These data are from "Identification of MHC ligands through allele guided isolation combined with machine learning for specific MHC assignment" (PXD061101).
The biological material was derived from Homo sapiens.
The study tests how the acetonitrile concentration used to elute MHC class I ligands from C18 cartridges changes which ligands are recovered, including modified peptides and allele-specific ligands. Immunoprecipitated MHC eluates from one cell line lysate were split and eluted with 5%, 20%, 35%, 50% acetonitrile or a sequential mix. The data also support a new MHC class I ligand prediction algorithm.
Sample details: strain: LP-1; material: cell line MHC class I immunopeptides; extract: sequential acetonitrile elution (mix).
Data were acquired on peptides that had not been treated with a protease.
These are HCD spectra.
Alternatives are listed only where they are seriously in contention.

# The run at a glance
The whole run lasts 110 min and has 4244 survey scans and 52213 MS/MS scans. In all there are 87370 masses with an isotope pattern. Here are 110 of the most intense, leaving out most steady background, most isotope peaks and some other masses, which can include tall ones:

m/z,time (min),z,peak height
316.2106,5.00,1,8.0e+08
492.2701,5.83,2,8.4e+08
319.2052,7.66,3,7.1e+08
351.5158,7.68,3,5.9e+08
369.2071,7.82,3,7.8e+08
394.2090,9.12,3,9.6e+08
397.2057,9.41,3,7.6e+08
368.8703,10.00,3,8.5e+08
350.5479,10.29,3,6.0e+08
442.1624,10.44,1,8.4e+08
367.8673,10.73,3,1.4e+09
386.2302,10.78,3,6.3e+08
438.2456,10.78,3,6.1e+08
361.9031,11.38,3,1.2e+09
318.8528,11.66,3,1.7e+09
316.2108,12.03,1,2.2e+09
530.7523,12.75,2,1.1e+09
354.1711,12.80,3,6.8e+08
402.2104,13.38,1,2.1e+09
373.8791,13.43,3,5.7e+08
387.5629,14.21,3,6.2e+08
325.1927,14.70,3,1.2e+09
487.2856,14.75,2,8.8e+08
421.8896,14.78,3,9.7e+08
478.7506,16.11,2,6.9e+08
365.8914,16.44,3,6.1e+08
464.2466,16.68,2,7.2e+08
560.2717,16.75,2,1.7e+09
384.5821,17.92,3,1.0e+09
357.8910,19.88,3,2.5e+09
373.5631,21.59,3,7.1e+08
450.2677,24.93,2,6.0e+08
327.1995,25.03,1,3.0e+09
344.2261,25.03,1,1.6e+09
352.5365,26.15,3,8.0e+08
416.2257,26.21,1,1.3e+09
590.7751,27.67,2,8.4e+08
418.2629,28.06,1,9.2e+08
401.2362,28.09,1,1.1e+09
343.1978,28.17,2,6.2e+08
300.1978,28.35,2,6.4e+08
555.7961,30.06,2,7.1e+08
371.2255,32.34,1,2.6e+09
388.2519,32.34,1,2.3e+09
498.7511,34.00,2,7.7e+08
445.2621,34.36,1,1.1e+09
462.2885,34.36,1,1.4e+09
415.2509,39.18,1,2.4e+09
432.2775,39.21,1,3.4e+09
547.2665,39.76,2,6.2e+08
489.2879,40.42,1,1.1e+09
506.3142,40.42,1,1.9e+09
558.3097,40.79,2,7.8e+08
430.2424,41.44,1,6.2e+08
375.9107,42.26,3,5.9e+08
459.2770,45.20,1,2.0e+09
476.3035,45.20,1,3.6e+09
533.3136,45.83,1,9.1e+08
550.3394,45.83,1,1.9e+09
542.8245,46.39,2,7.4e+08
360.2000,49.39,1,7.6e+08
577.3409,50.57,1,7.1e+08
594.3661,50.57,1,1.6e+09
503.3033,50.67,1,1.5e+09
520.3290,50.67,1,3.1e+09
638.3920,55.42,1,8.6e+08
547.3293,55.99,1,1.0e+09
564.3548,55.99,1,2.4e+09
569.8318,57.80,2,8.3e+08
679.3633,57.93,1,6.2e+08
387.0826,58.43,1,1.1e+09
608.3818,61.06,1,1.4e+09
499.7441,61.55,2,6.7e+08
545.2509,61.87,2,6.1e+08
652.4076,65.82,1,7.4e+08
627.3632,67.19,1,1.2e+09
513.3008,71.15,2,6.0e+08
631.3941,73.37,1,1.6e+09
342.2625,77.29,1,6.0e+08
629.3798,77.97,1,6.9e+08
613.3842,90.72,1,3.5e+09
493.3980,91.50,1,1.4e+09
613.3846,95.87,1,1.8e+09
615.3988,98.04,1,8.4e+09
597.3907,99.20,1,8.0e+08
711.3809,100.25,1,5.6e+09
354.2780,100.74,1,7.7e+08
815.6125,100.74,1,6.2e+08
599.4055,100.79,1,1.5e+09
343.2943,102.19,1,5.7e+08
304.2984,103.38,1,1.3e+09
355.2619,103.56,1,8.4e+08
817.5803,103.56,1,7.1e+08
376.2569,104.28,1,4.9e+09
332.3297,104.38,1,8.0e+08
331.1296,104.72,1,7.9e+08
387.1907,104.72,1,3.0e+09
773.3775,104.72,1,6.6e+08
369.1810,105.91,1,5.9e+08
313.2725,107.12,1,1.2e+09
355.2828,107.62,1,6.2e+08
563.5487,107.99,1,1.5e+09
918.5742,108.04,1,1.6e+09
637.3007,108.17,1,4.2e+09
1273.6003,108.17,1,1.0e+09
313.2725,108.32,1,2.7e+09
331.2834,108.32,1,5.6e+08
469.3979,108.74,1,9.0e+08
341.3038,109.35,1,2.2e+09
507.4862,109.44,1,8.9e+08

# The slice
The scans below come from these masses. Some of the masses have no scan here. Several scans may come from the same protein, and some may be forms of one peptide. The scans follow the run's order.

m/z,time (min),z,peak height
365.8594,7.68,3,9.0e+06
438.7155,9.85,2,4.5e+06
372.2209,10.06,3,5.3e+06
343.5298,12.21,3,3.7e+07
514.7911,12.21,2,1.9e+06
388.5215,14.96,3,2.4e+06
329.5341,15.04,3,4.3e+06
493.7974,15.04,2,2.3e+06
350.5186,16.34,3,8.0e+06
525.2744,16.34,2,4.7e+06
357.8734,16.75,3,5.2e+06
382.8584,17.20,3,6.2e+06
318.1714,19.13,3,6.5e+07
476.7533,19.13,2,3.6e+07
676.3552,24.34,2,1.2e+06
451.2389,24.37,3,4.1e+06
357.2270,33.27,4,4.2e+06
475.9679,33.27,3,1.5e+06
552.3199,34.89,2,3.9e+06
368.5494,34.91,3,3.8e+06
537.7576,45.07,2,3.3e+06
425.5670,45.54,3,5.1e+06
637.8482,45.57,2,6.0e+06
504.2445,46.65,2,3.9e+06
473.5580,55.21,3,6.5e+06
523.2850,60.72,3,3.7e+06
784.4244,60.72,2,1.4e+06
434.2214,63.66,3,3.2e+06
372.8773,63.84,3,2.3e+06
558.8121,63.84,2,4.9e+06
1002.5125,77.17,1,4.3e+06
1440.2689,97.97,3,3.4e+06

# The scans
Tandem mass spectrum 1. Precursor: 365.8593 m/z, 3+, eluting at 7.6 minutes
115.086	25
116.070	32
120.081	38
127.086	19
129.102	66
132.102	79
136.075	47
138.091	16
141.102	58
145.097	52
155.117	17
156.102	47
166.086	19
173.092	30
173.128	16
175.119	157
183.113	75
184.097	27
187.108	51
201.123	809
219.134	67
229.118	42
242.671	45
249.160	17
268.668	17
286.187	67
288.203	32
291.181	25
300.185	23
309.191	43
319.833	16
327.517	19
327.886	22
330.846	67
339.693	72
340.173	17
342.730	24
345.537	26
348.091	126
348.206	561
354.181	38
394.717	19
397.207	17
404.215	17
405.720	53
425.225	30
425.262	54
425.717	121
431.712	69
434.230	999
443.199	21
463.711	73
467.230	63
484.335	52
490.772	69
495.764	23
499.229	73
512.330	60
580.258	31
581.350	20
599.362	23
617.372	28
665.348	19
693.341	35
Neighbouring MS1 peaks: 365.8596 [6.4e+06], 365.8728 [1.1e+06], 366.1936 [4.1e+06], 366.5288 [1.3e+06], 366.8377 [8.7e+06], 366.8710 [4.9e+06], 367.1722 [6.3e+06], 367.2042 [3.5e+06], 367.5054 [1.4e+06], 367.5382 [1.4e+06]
Likeliest peptide: DLGDNRHLR
Probability correct: 0.99
Protein: Reticulon-4 receptor-like 2 (RTN4RL2, Q86UN3)
Peak assignments: 175.119 = y(1); 288.203 = y(2); 425.262 = y(3); 348.206 = y(5)^2; 405.720 = y(6)^2; 434.230 = y(7)^2; 490.772 = y(8)^2; 327.517 = y(8)^3; 229.118 = b(2); 339.693 = y(5)-NH3^2; 397.207 = y(6)-NH3^2; 425.225 = y(7)-H2O^2; 425.717 = y(7)-NH3^2; 201.123 = a(2); 443.199 = int(GDNR)

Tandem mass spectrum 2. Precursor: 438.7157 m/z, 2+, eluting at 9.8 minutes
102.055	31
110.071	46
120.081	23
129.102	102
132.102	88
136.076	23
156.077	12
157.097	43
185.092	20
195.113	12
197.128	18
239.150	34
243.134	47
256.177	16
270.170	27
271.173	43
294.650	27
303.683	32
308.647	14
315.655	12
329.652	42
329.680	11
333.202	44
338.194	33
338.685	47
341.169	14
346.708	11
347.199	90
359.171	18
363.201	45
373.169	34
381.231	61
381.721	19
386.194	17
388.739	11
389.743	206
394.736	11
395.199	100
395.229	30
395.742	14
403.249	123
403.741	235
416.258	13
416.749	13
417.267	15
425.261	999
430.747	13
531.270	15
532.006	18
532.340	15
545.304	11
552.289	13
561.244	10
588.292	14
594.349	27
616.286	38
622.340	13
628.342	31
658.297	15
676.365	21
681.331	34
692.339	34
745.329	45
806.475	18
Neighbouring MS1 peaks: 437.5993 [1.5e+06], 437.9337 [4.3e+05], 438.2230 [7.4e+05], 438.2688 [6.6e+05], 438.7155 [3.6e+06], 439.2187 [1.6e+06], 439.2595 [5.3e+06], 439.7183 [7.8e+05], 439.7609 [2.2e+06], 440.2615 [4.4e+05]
Likeliest peptide: SPM(ox)RGAEL
Probability correct: 0.90
Protein: Transcobalamin-2 (TCN2, P20062)
Peak assignments: 132.102 = y(1); 545.304 = y(5); 692.339 = y(6); 395.199 = y(7)^2; 185.092 = b(2); 616.286 = b(6); 308.647 = b(6)^2; 745.329 = b(7); 373.169 = b(7)^2; 243.134 = y(2)-H2O; 628.342 = y(6)-CH4SO; 363.201 = y(7)-CH4SO^2; 386.194 = y(7)-H2O^2; 552.289 = b(6)-CH4SO; 681.331 = b(7)-CH4SO; 157.097 = a(2); 588.292 = a(6); 102.055 = immonium E

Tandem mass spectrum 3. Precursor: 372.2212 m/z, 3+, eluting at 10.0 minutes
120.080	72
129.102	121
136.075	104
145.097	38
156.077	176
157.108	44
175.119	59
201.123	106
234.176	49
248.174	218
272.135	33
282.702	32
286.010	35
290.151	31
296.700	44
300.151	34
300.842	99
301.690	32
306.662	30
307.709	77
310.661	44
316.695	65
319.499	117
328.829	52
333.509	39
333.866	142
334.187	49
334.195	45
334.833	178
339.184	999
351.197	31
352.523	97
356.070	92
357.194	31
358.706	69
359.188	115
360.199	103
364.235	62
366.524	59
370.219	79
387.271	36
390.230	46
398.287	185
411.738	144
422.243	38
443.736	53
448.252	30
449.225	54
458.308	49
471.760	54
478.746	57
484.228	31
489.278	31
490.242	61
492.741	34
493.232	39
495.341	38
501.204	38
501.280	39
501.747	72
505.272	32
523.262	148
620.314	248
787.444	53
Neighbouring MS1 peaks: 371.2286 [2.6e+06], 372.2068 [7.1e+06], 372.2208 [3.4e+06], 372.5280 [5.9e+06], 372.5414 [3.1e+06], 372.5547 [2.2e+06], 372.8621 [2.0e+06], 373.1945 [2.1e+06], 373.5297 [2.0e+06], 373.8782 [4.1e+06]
Likeliest peptide: RIKPPYANR
Probability correct: 0.99
Protein: Ankyrin repeat domain-containing protein 12 (ANKRD12, Q6UB98)
Peak assignments: 175.119 = y(1); 360.199 = y(3); 523.262 = y(4); 620.314 = y(5); 310.661 = y(5)^2; 359.188 = y(6)^2; 398.287 = b(3); 495.341 = b(4); 248.174 = b(4)^2; 296.700 = b(5)^2; 157.108 = y(1)-H2O; 272.135 = y(2)-NH3; 136.075 = immonium Y

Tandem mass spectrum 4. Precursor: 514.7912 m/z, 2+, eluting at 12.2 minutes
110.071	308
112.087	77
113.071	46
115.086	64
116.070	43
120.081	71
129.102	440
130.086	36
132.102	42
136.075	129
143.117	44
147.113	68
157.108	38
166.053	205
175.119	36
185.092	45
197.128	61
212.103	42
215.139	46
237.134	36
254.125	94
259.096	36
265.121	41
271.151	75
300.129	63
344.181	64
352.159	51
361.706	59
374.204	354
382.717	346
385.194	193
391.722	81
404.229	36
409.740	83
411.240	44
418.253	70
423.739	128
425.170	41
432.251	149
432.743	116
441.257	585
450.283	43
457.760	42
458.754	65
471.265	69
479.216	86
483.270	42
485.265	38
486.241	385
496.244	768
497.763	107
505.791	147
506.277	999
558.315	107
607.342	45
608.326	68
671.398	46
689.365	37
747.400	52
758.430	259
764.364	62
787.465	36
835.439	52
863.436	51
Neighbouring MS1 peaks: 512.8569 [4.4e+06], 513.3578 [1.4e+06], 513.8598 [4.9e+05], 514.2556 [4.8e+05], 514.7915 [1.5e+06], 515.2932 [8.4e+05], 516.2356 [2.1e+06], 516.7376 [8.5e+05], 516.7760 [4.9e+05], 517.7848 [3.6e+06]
Likeliest peptide: NRSIHRVF
Probability correct: 0.99
Protein: Patatin-like phospholipase domain-containing protein 6 (PNPLA6, Q8IY17)
Peak assignments: 558.315 = y(4); 671.398 = y(5); 758.430 = y(6); 271.151 = b(2); 471.265 = b(4); 608.326 = b(5); 382.717 = b(6)^2; 432.251 = b(7)^2; 404.229 = y(3)-NH3; 254.125 = b(2)-NH3; 747.400 = b(6)-NH3; 374.204 = b(6)-NH3^2; 423.739 = b(7)-NH3^2; 506.277 = prec-NH3^2; 110.071 = immonium H; 112.087 = immonium R-NH3; 120.081 = immonium F

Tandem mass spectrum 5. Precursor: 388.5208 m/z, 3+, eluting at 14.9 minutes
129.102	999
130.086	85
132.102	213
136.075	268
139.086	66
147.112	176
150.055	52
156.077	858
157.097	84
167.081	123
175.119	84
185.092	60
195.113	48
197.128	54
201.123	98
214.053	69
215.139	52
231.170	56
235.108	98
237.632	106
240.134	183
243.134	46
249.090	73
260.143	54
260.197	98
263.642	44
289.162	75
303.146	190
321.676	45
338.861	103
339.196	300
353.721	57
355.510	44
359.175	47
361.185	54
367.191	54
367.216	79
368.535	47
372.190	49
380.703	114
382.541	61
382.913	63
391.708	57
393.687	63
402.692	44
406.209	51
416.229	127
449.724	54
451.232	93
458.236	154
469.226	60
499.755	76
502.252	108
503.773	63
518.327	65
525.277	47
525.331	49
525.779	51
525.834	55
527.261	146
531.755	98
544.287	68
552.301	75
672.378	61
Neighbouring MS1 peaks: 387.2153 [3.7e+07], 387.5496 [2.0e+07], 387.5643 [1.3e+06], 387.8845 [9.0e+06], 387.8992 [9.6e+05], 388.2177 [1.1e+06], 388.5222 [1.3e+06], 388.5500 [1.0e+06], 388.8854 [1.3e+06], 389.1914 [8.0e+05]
Likeliest peptide: TM(ox)NEKQLFH
Probability correct: 0.99
Protein: Protein mono-ADP-ribosyltransferase PARP14 (PARP14, Q460N5)
Peak assignments: 156.077 = y(1); 303.146 = y(2); 416.229 = y(3); 544.287 = y(4); 672.378 = y(5); 458.236 = y(7)^2; 531.755 = y(8)^2; 249.090 = b(2); 527.261 = y(4)-NH3; 449.724 = y(7)-NH3^2; 499.755 = y(8)-CH4SO^2; 185.092 = b(2)-CH4SO; 367.191 = prec-CH4SO^3; 372.190 = int(NEK)

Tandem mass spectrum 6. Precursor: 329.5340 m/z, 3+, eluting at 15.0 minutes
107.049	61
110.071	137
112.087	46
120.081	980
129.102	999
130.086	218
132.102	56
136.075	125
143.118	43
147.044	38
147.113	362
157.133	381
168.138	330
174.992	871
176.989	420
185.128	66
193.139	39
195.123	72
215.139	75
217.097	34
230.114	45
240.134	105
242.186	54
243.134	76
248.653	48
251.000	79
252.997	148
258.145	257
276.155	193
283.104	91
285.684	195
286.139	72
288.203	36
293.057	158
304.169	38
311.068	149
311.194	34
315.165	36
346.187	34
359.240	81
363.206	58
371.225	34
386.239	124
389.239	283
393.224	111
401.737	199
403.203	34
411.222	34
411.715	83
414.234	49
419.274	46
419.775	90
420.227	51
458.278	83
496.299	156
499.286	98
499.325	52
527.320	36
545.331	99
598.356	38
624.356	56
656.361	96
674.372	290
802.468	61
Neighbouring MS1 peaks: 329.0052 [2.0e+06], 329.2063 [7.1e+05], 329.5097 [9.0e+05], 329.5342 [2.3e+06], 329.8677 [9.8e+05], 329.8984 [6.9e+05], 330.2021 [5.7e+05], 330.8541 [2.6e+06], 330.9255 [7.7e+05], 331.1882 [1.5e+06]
Likeliest peptide: ALKEGVLEK
Probability correct: 0.99
Protein: Pleckstrin homology-like domain family A member 1 (PHLDA1, Q8WV24)
Peak assignments: 147.113 = y(1); 276.155 = y(2); 389.239 = y(3); 195.123 = y(3)^2; 545.331 = y(5); 674.372 = y(6); 802.468 = y(7); 401.737 = y(7)^2; 458.278 = y(8)^2; 185.128 = b(2); 499.286 = b(5); 598.356 = b(6); 129.102 = y(1)-H2O; 130.086 = y(1)-NH3; 258.145 = y(2)-H2O; 371.225 = y(3)-H2O; 527.320 = y(5)-H2O; 656.361 = y(6)-H2O; 393.224 = y(7)-NH3^2; 157.133 = a(2); 286.139 = int(EGV); 315.165 = int(KEG); 414.234 = int(KEGV)

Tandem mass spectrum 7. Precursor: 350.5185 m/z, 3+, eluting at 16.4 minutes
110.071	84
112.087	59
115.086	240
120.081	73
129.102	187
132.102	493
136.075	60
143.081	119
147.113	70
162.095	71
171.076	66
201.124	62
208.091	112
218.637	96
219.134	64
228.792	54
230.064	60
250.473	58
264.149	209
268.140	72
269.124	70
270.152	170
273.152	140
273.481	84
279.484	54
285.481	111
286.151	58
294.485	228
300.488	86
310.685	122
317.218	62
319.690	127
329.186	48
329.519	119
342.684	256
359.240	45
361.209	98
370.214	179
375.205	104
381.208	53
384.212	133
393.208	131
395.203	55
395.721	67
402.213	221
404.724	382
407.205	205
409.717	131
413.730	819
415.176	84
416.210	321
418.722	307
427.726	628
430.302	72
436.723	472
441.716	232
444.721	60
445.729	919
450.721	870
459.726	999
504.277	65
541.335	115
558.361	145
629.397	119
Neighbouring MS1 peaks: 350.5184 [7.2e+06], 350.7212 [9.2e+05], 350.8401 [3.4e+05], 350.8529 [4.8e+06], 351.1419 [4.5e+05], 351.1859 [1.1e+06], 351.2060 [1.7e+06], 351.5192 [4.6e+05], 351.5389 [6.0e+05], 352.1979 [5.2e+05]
Likeliest peptide: ERM(ox)LRESL
Probability correct: 0.99
Protein: Nuclear pore complex protein Nup155 (NUP155, O75694)
Peak assignments: 132.102 = y(1); 219.134 = y(2); 504.277 = y(4); 286.151 = b(2); 416.210 = b(6)^2; 459.726 = b(7)^2; 201.124 = y(2)-H2O; 268.140 = b(2)-H2O; 269.124 = b(2)-NH3; 415.176 = b(3)-H2O; 208.091 = b(3)-H2O^2; 342.684 = b(5)-H2O^2; 407.205 = b(6)-H2O^2; 450.721 = b(7)-H2O^2; 329.186 = prec-CH4SO^3; 112.087 = immonium R-NH3

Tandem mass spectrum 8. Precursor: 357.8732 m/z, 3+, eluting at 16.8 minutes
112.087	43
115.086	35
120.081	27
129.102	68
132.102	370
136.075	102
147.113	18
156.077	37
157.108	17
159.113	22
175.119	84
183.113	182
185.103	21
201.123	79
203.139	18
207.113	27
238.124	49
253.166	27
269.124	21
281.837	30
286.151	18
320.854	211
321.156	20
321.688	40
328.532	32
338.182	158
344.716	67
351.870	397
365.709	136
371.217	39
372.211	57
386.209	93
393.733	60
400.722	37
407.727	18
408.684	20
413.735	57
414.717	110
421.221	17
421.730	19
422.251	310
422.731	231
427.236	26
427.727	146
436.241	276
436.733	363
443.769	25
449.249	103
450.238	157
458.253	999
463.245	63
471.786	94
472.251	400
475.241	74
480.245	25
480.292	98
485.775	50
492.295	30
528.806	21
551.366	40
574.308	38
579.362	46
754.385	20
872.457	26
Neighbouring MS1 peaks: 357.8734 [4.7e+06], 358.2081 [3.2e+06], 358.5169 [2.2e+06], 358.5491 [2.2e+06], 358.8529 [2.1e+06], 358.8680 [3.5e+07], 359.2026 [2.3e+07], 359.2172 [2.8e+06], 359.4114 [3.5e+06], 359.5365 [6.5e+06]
Likeliest peptide: EVLRVHYR
Probability correct: 0.99
Protein: Ankyrin repeat domain-containing protein 12 (ANKRD12, Q6UB98)
Peak assignments: 175.119 = y(1); 338.182 = y(2); 475.241 = y(3); 238.124 = y(3)^2; 574.308 = y(4); 365.709 = y(5)^2; 422.251 = y(6)^2; 281.837 = y(6)^3; 471.786 = y(7)^2; 449.249 = b(7)^2; 157.108 = y(1)-H2O; 321.156 = y(2)-NH3; 413.735 = y(6)-NH3^2; 480.292 = b(4)-H2O; 579.362 = b(5)-H2O; 201.123 = a(2); 351.870 = prec-H2O^3; 112.087 = immonium R-NH3; 136.075 = immonium Y

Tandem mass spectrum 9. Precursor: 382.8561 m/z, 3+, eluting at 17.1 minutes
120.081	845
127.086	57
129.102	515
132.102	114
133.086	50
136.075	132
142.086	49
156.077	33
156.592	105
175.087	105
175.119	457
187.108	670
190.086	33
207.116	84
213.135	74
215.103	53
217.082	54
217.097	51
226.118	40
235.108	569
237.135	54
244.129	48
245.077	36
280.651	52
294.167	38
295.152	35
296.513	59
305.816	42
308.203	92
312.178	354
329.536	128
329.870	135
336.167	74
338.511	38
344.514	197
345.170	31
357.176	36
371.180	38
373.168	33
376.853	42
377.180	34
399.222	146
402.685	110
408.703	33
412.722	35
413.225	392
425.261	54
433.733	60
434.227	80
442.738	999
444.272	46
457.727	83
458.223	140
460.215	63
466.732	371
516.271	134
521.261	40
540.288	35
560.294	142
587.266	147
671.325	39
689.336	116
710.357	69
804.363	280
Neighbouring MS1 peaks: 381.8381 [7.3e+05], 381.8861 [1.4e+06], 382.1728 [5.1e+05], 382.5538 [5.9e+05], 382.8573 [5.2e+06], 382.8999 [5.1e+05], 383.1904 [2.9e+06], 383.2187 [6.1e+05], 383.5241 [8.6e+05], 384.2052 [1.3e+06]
Likeliest peptide: DVKDEFTHR
Probability correct: 0.99
Protein: H(+)/Cl(-) exchange transporter 4 (CLCN4, P51793)
Peak assignments: 175.119 = y(1); 312.178 = y(2); 156.592 = y(2)^2; 413.225 = y(3); 207.116 = y(3)^2; 560.294 = y(4); 280.651 = y(4)^2; 689.336 = y(5); 345.170 = y(5)^2; 804.363 = y(6); 402.685 = y(6)^2; 466.732 = y(7)^2; 516.271 = y(8)^2; 344.514 = y(8)^3; 215.103 = b(2); 458.223 = b(4); 587.266 = b(5); 294.167 = y(2)-H2O; 295.152 = y(2)-NH3; 671.325 = y(5)-H2O; 336.167 = y(5)-H2O^2; 457.727 = y(7)-H2O^2; 187.108 = a(2); 376.853 = prec-H2O^3; 377.180 = prec-NH3^3; 217.082 = int(DE-CO); 244.129 = int(KD); 245.077 = int(DE); 120.081 = immonium F

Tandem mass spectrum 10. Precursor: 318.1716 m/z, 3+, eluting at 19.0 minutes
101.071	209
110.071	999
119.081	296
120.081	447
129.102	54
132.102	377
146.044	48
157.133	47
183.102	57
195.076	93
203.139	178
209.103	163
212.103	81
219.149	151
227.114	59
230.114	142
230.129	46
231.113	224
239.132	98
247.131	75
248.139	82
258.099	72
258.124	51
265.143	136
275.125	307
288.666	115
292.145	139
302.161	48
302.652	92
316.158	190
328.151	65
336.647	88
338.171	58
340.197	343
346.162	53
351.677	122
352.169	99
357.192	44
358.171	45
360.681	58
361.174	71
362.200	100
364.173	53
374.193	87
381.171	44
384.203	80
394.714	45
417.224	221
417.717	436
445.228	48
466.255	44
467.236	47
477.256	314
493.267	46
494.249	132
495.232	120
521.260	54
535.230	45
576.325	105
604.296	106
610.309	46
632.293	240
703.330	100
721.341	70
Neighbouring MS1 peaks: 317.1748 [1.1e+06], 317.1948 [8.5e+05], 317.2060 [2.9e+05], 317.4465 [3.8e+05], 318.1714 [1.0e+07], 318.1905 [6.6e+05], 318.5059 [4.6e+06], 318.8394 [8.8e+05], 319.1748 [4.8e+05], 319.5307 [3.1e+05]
Likeliest peptide: TQFVHHAL
Probability correct: 0.99
Protein: Ras GTPase-activating protein 1 (RASA1, P20936)
Peak assignments: 132.102 = y(1); 203.139 = y(2); 340.197 = y(3); 477.256 = y(4); 239.132 = y(4)^2; 576.325 = y(5); 288.666 = y(5)^2; 362.200 = y(6)^2; 230.114 = b(2); 417.717 = y(7)-NH3^2; 212.103 = b(2)-H2O; 209.103 = int(HA); 247.131 = int(HH-CO); 275.125 = int(HH); 346.162 = int(HHA); 374.193 = int(VHH); 384.203 = int(FVH); 445.228 = int(VHHA); 521.260 = int(FVHH); 101.071 = immonium Q; 110.071 = immonium H; 120.081 = immonium F

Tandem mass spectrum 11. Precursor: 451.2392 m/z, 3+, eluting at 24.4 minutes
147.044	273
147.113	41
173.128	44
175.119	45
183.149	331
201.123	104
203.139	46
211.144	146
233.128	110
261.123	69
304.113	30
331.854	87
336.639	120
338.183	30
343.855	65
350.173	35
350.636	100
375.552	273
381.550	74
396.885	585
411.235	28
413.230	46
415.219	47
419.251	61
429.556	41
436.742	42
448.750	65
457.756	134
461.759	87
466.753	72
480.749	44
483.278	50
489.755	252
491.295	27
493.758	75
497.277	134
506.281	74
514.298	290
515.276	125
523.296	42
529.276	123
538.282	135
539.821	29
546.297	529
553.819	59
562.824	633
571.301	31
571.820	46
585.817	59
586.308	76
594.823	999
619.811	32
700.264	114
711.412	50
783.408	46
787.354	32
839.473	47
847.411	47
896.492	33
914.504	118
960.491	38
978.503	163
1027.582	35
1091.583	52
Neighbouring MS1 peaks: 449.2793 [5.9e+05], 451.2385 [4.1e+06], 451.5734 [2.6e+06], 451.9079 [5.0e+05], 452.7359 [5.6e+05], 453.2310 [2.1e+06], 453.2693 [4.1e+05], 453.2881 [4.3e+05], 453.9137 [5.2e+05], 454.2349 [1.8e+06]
Likeliest peptide: YPLSERKQM(ox)AL
Probability correct: 0.99
Protein: Ankyrin repeat domain-containing protein 12 (ANKRD12, Q6UB98)
Peak assignments: 203.139 = y(2); 350.173 = y(3); 978.503 = y(8); 489.755 = y(8)^2; 1091.583 = y(9); 546.297 = y(9)^2; 594.823 = y(10)^2; 396.885 = y(10)^3; 261.123 = b(2); 914.504 = y(8)-CH4SO; 960.491 = y(8)-H2O; 457.756 = y(8)-CH4SO^2; 480.749 = y(8)-H2O^2; 1027.582 = y(9)-CH4SO; 514.298 = y(9)-CH4SO^2; 562.824 = y(10)-CH4SO^2; 585.817 = y(10)-H2O^2; 586.308 = y(10)-NH3^2; 233.128 = a(2); 711.412 = int(PLSERK)

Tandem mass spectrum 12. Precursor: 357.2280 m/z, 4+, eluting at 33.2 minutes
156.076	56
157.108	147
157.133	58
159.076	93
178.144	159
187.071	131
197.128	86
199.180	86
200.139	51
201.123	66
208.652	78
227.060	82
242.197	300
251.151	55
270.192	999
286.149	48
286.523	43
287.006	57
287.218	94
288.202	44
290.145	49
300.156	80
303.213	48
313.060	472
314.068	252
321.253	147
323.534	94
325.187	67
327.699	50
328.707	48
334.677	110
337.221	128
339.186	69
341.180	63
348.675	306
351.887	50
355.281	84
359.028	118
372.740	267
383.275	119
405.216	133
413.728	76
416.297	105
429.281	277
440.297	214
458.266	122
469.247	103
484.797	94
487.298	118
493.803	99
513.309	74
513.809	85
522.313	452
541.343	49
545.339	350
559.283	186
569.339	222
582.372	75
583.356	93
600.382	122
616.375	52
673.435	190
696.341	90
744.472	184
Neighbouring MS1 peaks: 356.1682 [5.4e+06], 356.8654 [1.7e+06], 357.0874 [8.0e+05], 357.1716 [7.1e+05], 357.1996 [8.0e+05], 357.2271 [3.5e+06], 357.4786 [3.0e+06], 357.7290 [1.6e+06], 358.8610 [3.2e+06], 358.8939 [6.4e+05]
Likeliest peptide: RLIGELAKEIRK
Probability correct: 0.99
Protein: Protein S100-A13 (S100A13, Q99584)
Peak assignments: 303.213 = y(2); 416.297 = y(3); 208.652 = y(3)^2; 545.339 = y(4); 673.435 = y(5); 337.221 = y(5)^2; 744.472 = y(6); 372.740 = y(6)^2; 429.281 = y(7)^2; 286.523 = y(7)^3; 493.803 = y(8)^2; 522.313 = y(9)^2; 270.192 = b(2); 383.275 = b(3); 440.297 = b(4); 569.339 = b(5); 200.139 = y(3)-NH3^2; 328.707 = y(5)-NH3^2; 484.797 = y(8)-H2O^2; 513.309 = y(9)-H2O^2; 242.197 = a(2); 355.281 = a(3); 541.343 = a(5); 159.076 = int(GE-CO); 187.071 = int(GE); 300.156 = int(IGE); 513.809 = y(9)-H2O^2+i

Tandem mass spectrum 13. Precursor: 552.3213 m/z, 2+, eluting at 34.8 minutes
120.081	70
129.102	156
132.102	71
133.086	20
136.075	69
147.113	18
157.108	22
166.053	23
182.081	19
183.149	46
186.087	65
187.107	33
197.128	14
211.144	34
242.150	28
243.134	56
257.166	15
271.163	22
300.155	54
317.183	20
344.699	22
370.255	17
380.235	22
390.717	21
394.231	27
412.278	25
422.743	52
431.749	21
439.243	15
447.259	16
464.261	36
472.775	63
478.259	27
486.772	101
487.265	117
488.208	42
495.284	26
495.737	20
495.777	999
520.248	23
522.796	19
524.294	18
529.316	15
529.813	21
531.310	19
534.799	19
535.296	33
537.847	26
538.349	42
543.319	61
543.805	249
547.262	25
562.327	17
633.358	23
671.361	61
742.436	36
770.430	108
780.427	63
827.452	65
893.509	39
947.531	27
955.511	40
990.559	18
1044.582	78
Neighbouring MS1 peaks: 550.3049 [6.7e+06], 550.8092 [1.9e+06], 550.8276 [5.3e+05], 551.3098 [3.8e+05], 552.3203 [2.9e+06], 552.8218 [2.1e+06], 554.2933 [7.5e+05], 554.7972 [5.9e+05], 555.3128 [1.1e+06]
Likeliest peptide: RVREFVGQL
Probability correct: 0.99
Protein: von Willebrand factor A domain-containing protein 1 (VWA1, Q6PCB0)
Peak assignments: 132.102 = y(1); 317.183 = y(3); 947.531 = y(8); 412.278 = b(3); 271.163 = b(4)^2; 344.699 = b(5)^2; 394.231 = b(6)^2; 422.743 = b(7)^2; 486.772 = b(8)^2; 242.150 = y(2)-H2O; 243.134 = y(2)-NH3; 300.155 = y(3)-NH3; 524.294 = b(4)-NH3; 671.361 = b(5)-NH3; 770.430 = b(6)-NH3; 827.452 = b(7)-NH3; 955.511 = b(8)-NH3; 478.259 = b(8)-NH3^2; 543.319 = prec-H2O^2; 543.805 = prec-NH3^2; 120.081 = immonium F

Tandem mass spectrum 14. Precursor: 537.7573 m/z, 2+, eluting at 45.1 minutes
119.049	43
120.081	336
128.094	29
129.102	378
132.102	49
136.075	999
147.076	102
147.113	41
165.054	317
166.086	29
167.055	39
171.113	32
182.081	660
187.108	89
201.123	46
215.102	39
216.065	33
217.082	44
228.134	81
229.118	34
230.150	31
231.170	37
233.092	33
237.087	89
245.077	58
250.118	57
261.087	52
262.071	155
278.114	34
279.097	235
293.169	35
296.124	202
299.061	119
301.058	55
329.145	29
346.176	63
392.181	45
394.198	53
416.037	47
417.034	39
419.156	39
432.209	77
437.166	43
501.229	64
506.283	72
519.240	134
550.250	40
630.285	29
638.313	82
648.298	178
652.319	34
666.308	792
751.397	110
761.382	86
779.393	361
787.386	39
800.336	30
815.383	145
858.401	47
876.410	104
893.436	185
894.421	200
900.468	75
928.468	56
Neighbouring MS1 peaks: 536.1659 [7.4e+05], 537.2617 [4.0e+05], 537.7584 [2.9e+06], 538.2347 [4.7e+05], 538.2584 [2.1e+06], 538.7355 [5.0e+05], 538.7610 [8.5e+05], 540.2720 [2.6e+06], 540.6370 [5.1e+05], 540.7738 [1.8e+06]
Likeliest peptide: KTSDSFLNY
Probability correct: 0.99
Protein: Coiled-coil domain-containing protein 141 (CCDC141, Q6ZP82)
Peak assignments: 182.081 = y(1); 296.124 = y(2); 230.150 = b(2); 432.209 = b(4); 519.240 = b(5); 666.308 = b(6); 779.393 = b(7); 893.436 = b(8); 278.114 = y(2)-H2O; 279.097 = y(2)-NH3; 392.181 = y(3)-NH3; 501.229 = b(5)-H2O; 648.298 = b(6)-H2O; 761.382 = b(7)-H2O; 876.410 = b(8)-NH3; 638.313 = a(6); 751.397 = a(7); 228.134 = int(LN); 437.166 = int(SDSF); 120.081 = immonium F; 136.075 = immonium Y

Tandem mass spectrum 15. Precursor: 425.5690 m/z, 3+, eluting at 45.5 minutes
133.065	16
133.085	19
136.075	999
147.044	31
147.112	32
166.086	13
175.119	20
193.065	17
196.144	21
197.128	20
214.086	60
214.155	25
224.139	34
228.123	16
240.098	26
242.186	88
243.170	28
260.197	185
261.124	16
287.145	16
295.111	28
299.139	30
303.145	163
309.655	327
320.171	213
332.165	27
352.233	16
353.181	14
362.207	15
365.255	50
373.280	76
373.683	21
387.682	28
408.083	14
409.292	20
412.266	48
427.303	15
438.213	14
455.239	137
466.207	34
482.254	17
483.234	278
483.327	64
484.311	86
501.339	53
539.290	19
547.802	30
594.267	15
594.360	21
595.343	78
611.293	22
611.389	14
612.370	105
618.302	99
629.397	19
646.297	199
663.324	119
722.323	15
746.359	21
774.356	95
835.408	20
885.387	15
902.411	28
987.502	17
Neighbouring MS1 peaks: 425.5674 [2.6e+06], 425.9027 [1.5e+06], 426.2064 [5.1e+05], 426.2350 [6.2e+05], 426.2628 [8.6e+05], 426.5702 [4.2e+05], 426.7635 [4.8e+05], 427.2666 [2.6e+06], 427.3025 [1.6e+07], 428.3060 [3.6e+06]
Likeliest peptide: YRYYQQLKL
Probability correct: 0.99
Protein: Equilibrative nucleoside transporter 1 (SLC29A1, Q99808)
Peak assignments: 260.197 = y(2); 373.280 = y(3); 501.339 = y(4); 629.397 = y(5); 320.171 = b(2); 483.234 = b(3); 646.297 = b(4); 774.356 = b(5); 387.682 = b(5)^2; 902.411 = b(6); 242.186 = y(2)-H2O; 243.170 = y(2)-NH3; 483.327 = y(4)-H2O; 484.311 = y(4)-NH3; 612.370 = y(5)-NH3; 547.802 = y(8)-NH3^2; 303.145 = b(2)-NH3; 466.207 = b(3)-NH3; 885.387 = b(6)-NH3; 455.239 = a(3); 618.302 = a(4); 746.359 = a(5); 611.293 = int(RYYQ); 136.075 = immonium Y

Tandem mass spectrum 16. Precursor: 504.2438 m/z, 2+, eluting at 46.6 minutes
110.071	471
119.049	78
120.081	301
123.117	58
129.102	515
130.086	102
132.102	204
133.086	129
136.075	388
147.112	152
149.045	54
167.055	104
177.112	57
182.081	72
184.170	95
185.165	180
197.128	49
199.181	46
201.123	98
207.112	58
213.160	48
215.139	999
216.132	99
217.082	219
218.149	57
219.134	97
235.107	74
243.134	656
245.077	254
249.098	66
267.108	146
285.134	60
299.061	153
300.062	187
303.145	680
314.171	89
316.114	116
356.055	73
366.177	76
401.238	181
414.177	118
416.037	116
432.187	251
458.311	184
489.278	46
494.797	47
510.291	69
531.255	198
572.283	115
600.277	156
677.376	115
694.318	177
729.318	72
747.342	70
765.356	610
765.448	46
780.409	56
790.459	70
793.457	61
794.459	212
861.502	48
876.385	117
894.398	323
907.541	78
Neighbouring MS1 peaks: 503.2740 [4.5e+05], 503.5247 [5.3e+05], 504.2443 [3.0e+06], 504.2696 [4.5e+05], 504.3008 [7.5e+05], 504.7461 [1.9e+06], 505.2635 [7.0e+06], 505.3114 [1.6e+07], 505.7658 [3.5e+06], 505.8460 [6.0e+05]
Likeliest peptide: IEAYVEHF
Probability correct: 0.99
Protein: Protein-associating with the carboxyl-terminal domain of ezrin (SCYL3, Q8IZE3)
Peak assignments: 303.145 = y(2); 432.187 = y(3); 531.255 = y(4); 694.318 = y(5); 765.356 = y(6); 894.398 = y(7); 243.134 = b(2); 314.171 = b(3); 285.134 = y(2)-H2O; 414.177 = y(3)-H2O; 747.342 = y(6)-H2O; 876.385 = y(7)-H2O; 215.139 = a(2); 207.112 = int(AY-CO); 235.107 = int(AY); 249.098 = int(EH-H2O); 267.108 = int(EH); 366.177 = int(VEH); 110.071 = immonium H; 120.081 = immonium F; 136.075 = immonium Y

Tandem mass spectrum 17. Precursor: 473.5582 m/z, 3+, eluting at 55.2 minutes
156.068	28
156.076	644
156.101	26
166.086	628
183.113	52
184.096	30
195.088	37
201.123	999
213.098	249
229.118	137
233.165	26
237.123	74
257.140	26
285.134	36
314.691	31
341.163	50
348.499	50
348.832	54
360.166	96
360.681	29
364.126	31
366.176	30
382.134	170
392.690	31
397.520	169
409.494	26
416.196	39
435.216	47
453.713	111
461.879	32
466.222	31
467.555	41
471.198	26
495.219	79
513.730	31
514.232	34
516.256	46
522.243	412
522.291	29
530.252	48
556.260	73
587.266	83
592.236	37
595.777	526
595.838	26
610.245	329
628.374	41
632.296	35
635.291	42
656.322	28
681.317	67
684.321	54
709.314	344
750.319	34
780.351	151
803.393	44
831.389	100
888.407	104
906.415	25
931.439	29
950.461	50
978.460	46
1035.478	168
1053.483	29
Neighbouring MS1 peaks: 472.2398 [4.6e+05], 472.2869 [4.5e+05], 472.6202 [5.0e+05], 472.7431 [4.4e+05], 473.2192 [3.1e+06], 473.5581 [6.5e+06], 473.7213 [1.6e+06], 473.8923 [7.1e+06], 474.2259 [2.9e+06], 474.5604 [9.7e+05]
Likeliest peptide: DLFHRDFQFGH
Probability correct: 0.99
Protein: Protein disulfide-isomerase TMX3 (TMX3, Q96JJ7)
Peak assignments: 156.076 = y(1); 213.098 = y(2); 360.166 = y(3); 635.291 = y(5); 750.319 = y(6); 906.415 = y(7); 453.713 = y(7)^2; 522.243 = y(8)^2; 348.499 = y(8)^3; 595.777 = y(9)^2; 397.520 = y(9)^3; 435.216 = y(10)^3; 229.118 = b(2); 392.690 = b(6)^2; 931.439 = b(7); 466.222 = b(7)^2; 530.252 = b(8)^2; 632.296 = b(10)^2; 195.088 = y(2)-H2O; 471.198 = y(4)-NH3; 888.407 = y(7)-H2O; 513.730 = y(8)-NH3^2; 587.266 = y(9)-NH3^2; 201.123 = a(2); 467.555 = prec-H2O^3; 257.140 = int(FH-CO); 285.134 = int(FH); 556.260 = int(FHRD); 348.832 = y(8)^3+i; 514.232 = y(8)-NH3^2+i

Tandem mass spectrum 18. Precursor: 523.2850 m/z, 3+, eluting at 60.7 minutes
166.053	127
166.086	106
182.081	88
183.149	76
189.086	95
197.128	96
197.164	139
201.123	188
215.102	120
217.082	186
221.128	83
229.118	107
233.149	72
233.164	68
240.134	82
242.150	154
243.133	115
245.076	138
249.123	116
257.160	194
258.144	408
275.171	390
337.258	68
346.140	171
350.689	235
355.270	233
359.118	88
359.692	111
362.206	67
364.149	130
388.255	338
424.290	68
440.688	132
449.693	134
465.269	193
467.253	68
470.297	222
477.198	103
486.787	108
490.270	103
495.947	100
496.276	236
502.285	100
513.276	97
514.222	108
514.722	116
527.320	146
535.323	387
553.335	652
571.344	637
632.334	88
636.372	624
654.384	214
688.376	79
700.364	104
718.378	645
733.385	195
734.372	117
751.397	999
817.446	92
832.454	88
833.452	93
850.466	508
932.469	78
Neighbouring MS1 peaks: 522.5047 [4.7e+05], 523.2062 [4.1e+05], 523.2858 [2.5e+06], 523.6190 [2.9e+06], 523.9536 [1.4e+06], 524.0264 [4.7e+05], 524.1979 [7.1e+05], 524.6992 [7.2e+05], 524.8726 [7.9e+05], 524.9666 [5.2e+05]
Likeliest peptide: KLLDTM(ox)VDTFLQK
Probability correct: 0.99
Protein: Polyamine-modulated factor 1 (PMF1, Q6P1K2)
Peak assignments: 275.171 = y(2); 388.255 = y(3); 535.323 = y(4); 636.372 = y(5); 751.397 = y(6); 850.466 = y(7); 355.270 = b(3); 470.297 = b(4); 571.344 = b(5); 718.378 = b(6); 359.692 = b(6)^2; 817.446 = b(7); 932.469 = b(8); 257.160 = y(2)-H2O; 258.144 = y(2)-NH3; 733.385 = y(6)-H2O; 734.372 = y(6)-NH3; 832.454 = y(7)-H2O; 337.258 = b(3)-H2O; 553.335 = b(5)-H2O; 654.384 = b(6)-CH4SO; 700.364 = b(6)-H2O; 350.689 = b(6)-H2O^2; 189.086 = int(DT-CO); 201.123 = int(LD-CO); 215.102 = int(VD); 217.082 = int(DT); 221.128 = int(TF-CO); 229.118 = int(LD); 242.150 = int(LQ); 249.123 = int(TF); 346.140 = int(DTF-H2O); 362.206 = int(TFL); 364.149 = int(DTF); 477.198 = int(LDTM(ox)); 833.452 = y(7)-H2O+i

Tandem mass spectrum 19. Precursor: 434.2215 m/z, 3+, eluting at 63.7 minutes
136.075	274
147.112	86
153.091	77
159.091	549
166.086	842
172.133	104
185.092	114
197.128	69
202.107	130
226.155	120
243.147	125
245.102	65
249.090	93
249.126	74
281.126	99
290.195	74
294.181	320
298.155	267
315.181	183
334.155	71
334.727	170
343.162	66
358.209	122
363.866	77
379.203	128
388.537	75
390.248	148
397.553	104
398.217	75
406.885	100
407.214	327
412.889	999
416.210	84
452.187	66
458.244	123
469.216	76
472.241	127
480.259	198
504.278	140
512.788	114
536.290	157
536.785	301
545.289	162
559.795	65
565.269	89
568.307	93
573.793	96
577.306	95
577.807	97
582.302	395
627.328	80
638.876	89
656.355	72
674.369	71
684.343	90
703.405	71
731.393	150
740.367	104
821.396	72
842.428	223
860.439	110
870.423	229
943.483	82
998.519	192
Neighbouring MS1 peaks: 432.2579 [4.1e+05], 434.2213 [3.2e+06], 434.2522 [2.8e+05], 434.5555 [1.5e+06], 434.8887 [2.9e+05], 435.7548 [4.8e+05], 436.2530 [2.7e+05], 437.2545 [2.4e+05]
Likeliest peptide: M(ox)EQRLFWKF
Probability correct: 0.99
Protein: Protein JTB (JTB, O76095)
Peak assignments: 166.086 = y(1); 294.181 = y(2); 480.259 = y(3); 627.328 = y(4); 512.788 = y(7)^2; 577.306 = y(8)^2; 281.126 = b(4)^2; 821.396 = b(6); 504.278 = y(7)-NH3^2; 568.307 = y(8)-H2O^2; 943.483 = b(7)-CH4SO; 249.090 = a(2); 412.889 = prec-CH4SO^3; 159.091 = immonium W; 577.807 = y(8)^2+i

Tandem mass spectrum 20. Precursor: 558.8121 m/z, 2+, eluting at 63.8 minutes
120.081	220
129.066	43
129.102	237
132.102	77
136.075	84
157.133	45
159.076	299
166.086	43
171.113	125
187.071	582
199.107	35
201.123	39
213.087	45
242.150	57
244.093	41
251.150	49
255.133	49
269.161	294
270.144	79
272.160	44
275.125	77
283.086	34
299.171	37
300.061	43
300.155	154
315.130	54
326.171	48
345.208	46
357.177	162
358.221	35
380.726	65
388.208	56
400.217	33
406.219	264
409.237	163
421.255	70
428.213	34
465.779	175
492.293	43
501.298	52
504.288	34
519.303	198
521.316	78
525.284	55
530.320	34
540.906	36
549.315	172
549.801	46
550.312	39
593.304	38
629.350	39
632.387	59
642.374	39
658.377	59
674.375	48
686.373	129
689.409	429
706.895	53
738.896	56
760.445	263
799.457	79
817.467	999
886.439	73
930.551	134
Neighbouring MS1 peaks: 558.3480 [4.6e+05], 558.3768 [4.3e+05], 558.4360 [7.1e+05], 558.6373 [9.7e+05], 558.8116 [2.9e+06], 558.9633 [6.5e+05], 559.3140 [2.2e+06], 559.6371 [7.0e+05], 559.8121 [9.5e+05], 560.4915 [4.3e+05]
Likeliest peptide: DALGAGILHHL
Probability correct: 0.99
Protein: Neutral amino acid transporter A (SLC1A4, P43007)
Peak assignments: 132.102 = y(1); 269.161 = y(2); 406.219 = y(3); 519.303 = y(4); 632.387 = y(5); 689.409 = y(6); 345.208 = y(6)^2; 760.445 = y(7); 380.726 = y(7)^2; 817.467 = y(8); 409.237 = y(8)^2; 930.551 = y(9); 465.779 = y(9)^2; 501.298 = y(10)^2; 187.071 = b(2); 300.155 = b(3); 357.177 = b(4); 428.213 = b(5); 251.150 = y(2)-H2O; 388.208 = y(3)-H2O; 159.076 = a(2); 272.160 = a(3); 400.217 = a(5); 549.801 = prec-H2O^2; 129.066 = int(GA); 171.113 = int(LG); 242.150 = int(ALG); 275.125 = int(HH); 299.171 = int(LGAG); 421.255 = int(GILH)

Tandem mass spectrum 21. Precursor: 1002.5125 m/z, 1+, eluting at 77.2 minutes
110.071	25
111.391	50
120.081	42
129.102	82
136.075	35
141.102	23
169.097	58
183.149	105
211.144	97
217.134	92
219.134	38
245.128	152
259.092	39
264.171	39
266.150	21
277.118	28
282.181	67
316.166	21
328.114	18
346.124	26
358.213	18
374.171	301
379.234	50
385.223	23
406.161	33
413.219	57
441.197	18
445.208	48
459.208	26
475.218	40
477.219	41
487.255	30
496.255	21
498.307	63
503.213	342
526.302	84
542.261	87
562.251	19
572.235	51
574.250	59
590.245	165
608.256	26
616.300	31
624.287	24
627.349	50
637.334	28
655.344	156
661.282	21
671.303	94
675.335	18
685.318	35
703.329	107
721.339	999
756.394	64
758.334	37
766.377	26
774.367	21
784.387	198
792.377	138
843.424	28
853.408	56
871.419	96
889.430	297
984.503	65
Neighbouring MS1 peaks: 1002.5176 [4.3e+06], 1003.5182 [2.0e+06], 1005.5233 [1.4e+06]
Likeliest peptide: LPAPFEESL
Probability correct: 0.99
Protein: Protein mono-ADP-ribosyltransferase PARP14 (PARP14, Q460N5)
Peak assignments: 219.134 = y(2); 477.219 = y(4); 624.287 = y(5); 721.339 = y(6); 792.377 = y(7); 889.430 = y(8); 211.144 = b(2); 282.181 = b(3); 379.234 = b(4); 526.302 = b(5); 655.344 = b(6); 784.387 = b(7); 871.419 = b(8); 459.208 = y(4)-H2O; 703.329 = y(6)-H2O; 774.367 = y(7)-H2O; 637.334 = b(6)-H2O; 766.377 = b(7)-H2O; 853.408 = b(8)-H2O; 183.149 = a(2); 498.307 = a(5); 627.349 = a(6); 756.394 = a(7); 843.424 = a(8); 984.503 = prec-H2O; 141.102 = int(PA-CO); 169.097 = int(PA); 217.134 = int(PF-CO); 245.128 = int(PF); 259.092 = int(EE); 266.150 = int(PAP); 277.118 = int(FE); 316.166 = int(APF); 328.114 = int(EES-H2O); 346.124 = int(EES); 374.171 = int(PFE); 406.161 = int(FEE); 413.219 = int(PAPF); 445.208 = int(APFE); 503.213 = int(PFEE); 542.261 = int(PAPFE); 590.245 = int(PFEES); 671.303 = int(PAPFEE); 120.081 = immonium F

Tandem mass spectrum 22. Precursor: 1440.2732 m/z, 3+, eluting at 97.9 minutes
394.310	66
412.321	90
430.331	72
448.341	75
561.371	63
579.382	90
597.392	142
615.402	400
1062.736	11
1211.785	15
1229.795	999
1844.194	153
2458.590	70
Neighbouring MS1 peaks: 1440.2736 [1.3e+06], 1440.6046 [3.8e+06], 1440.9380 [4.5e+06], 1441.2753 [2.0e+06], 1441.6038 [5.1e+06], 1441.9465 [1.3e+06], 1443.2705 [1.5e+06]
Likeliest peptide: unidentified

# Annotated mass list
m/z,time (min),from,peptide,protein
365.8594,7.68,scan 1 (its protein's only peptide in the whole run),DLGDNRHLR,RTN4RL2 (rests on one peptide)
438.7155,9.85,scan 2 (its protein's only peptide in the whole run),SPM(ox)RGAEL,TCN2 (rests on one peptide)
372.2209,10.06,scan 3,RIKPPYANR,ANKRD12
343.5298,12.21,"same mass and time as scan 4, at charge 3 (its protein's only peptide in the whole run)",NRSIHRVF,PNPLA6 (rests on one peptide)
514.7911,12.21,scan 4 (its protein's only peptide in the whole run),NRSIHRVF,PNPLA6 (rests on one peptide)
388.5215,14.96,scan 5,TM(ox)NEKQLFH,PARP14
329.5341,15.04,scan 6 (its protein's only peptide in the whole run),ALKEGVLEK,PHLDA1 (rests on one peptide)
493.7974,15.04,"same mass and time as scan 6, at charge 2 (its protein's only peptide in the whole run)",ALKEGVLEK,PHLDA1 (rests on one peptide)
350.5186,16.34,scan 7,ERM(ox)LRESL,NUP155
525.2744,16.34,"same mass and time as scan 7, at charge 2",ERM(ox)LRESL,NUP155
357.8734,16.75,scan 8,EVLRVHYR,ANKRD12
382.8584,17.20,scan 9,DVKDEFTHR,CLCN4
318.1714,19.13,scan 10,TQFVHHAL,RASA1
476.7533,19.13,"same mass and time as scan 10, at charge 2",TQFVHHAL,RASA1
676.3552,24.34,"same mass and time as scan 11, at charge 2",YPLSERKQM(ox)AL,ANKRD12
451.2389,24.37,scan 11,YPLSERKQM(ox)AL,ANKRD12
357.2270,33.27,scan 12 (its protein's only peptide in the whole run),RLIGELAKEIRK,S100A13 (rests on one peptide)
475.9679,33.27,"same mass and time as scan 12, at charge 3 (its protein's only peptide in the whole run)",RLIGELAKEIRK,S100A13 (rests on one peptide)
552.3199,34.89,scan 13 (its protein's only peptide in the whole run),RVREFVGQL,VWA1 (rests on one peptide)
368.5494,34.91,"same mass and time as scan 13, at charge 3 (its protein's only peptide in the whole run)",RVREFVGQL,VWA1 (rests on one peptide)
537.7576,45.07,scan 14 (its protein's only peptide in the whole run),KTSDSFLNY,CCDC141 (rests on one peptide)
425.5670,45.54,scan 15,YRYYQQLKL,SLC29A1
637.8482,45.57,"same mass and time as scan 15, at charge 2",YRYYQQLKL,SLC29A1
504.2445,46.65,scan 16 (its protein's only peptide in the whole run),IEAYVEHF,SCYL3 (rests on one peptide)
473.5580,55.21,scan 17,DLFHRDFQFGH,TMX3
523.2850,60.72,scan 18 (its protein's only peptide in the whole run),KLLDTM(ox)VDTFLQK,PMF1 (rests on one peptide)
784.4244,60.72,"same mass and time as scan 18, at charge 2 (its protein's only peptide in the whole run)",KLLDTM(ox)VDTFLQK,PMF1 (rests on one peptide)
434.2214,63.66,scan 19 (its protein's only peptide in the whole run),M(ox)EQRLFWKF,JTB (rests on one peptide)
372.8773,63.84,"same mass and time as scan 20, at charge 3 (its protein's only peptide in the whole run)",DALGAGILHHL,SLC1A4 (rests on one peptide)
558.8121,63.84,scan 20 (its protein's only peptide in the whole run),DALGAGILHHL,SLC1A4 (rests on one peptide)
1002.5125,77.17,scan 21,LPAPFEESL,PARP14
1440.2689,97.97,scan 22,no label,-

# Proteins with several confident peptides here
- Scans 3, 8 and 11: 3 peptides of Ankyrin repeat domain-containing protein 12 (ANKRD12, Q6UB98). These scans cover residues 129-139, 1272-1280 and 1931-1938 of its 2062 residues.
- Scans 5 and 21: 2 peptides of Protein mono-ADP-ribosyltransferase PARP14 (PARP14, Q460N5). These scans cover residues 318-326 and 1674-1682 of its 1801 residues.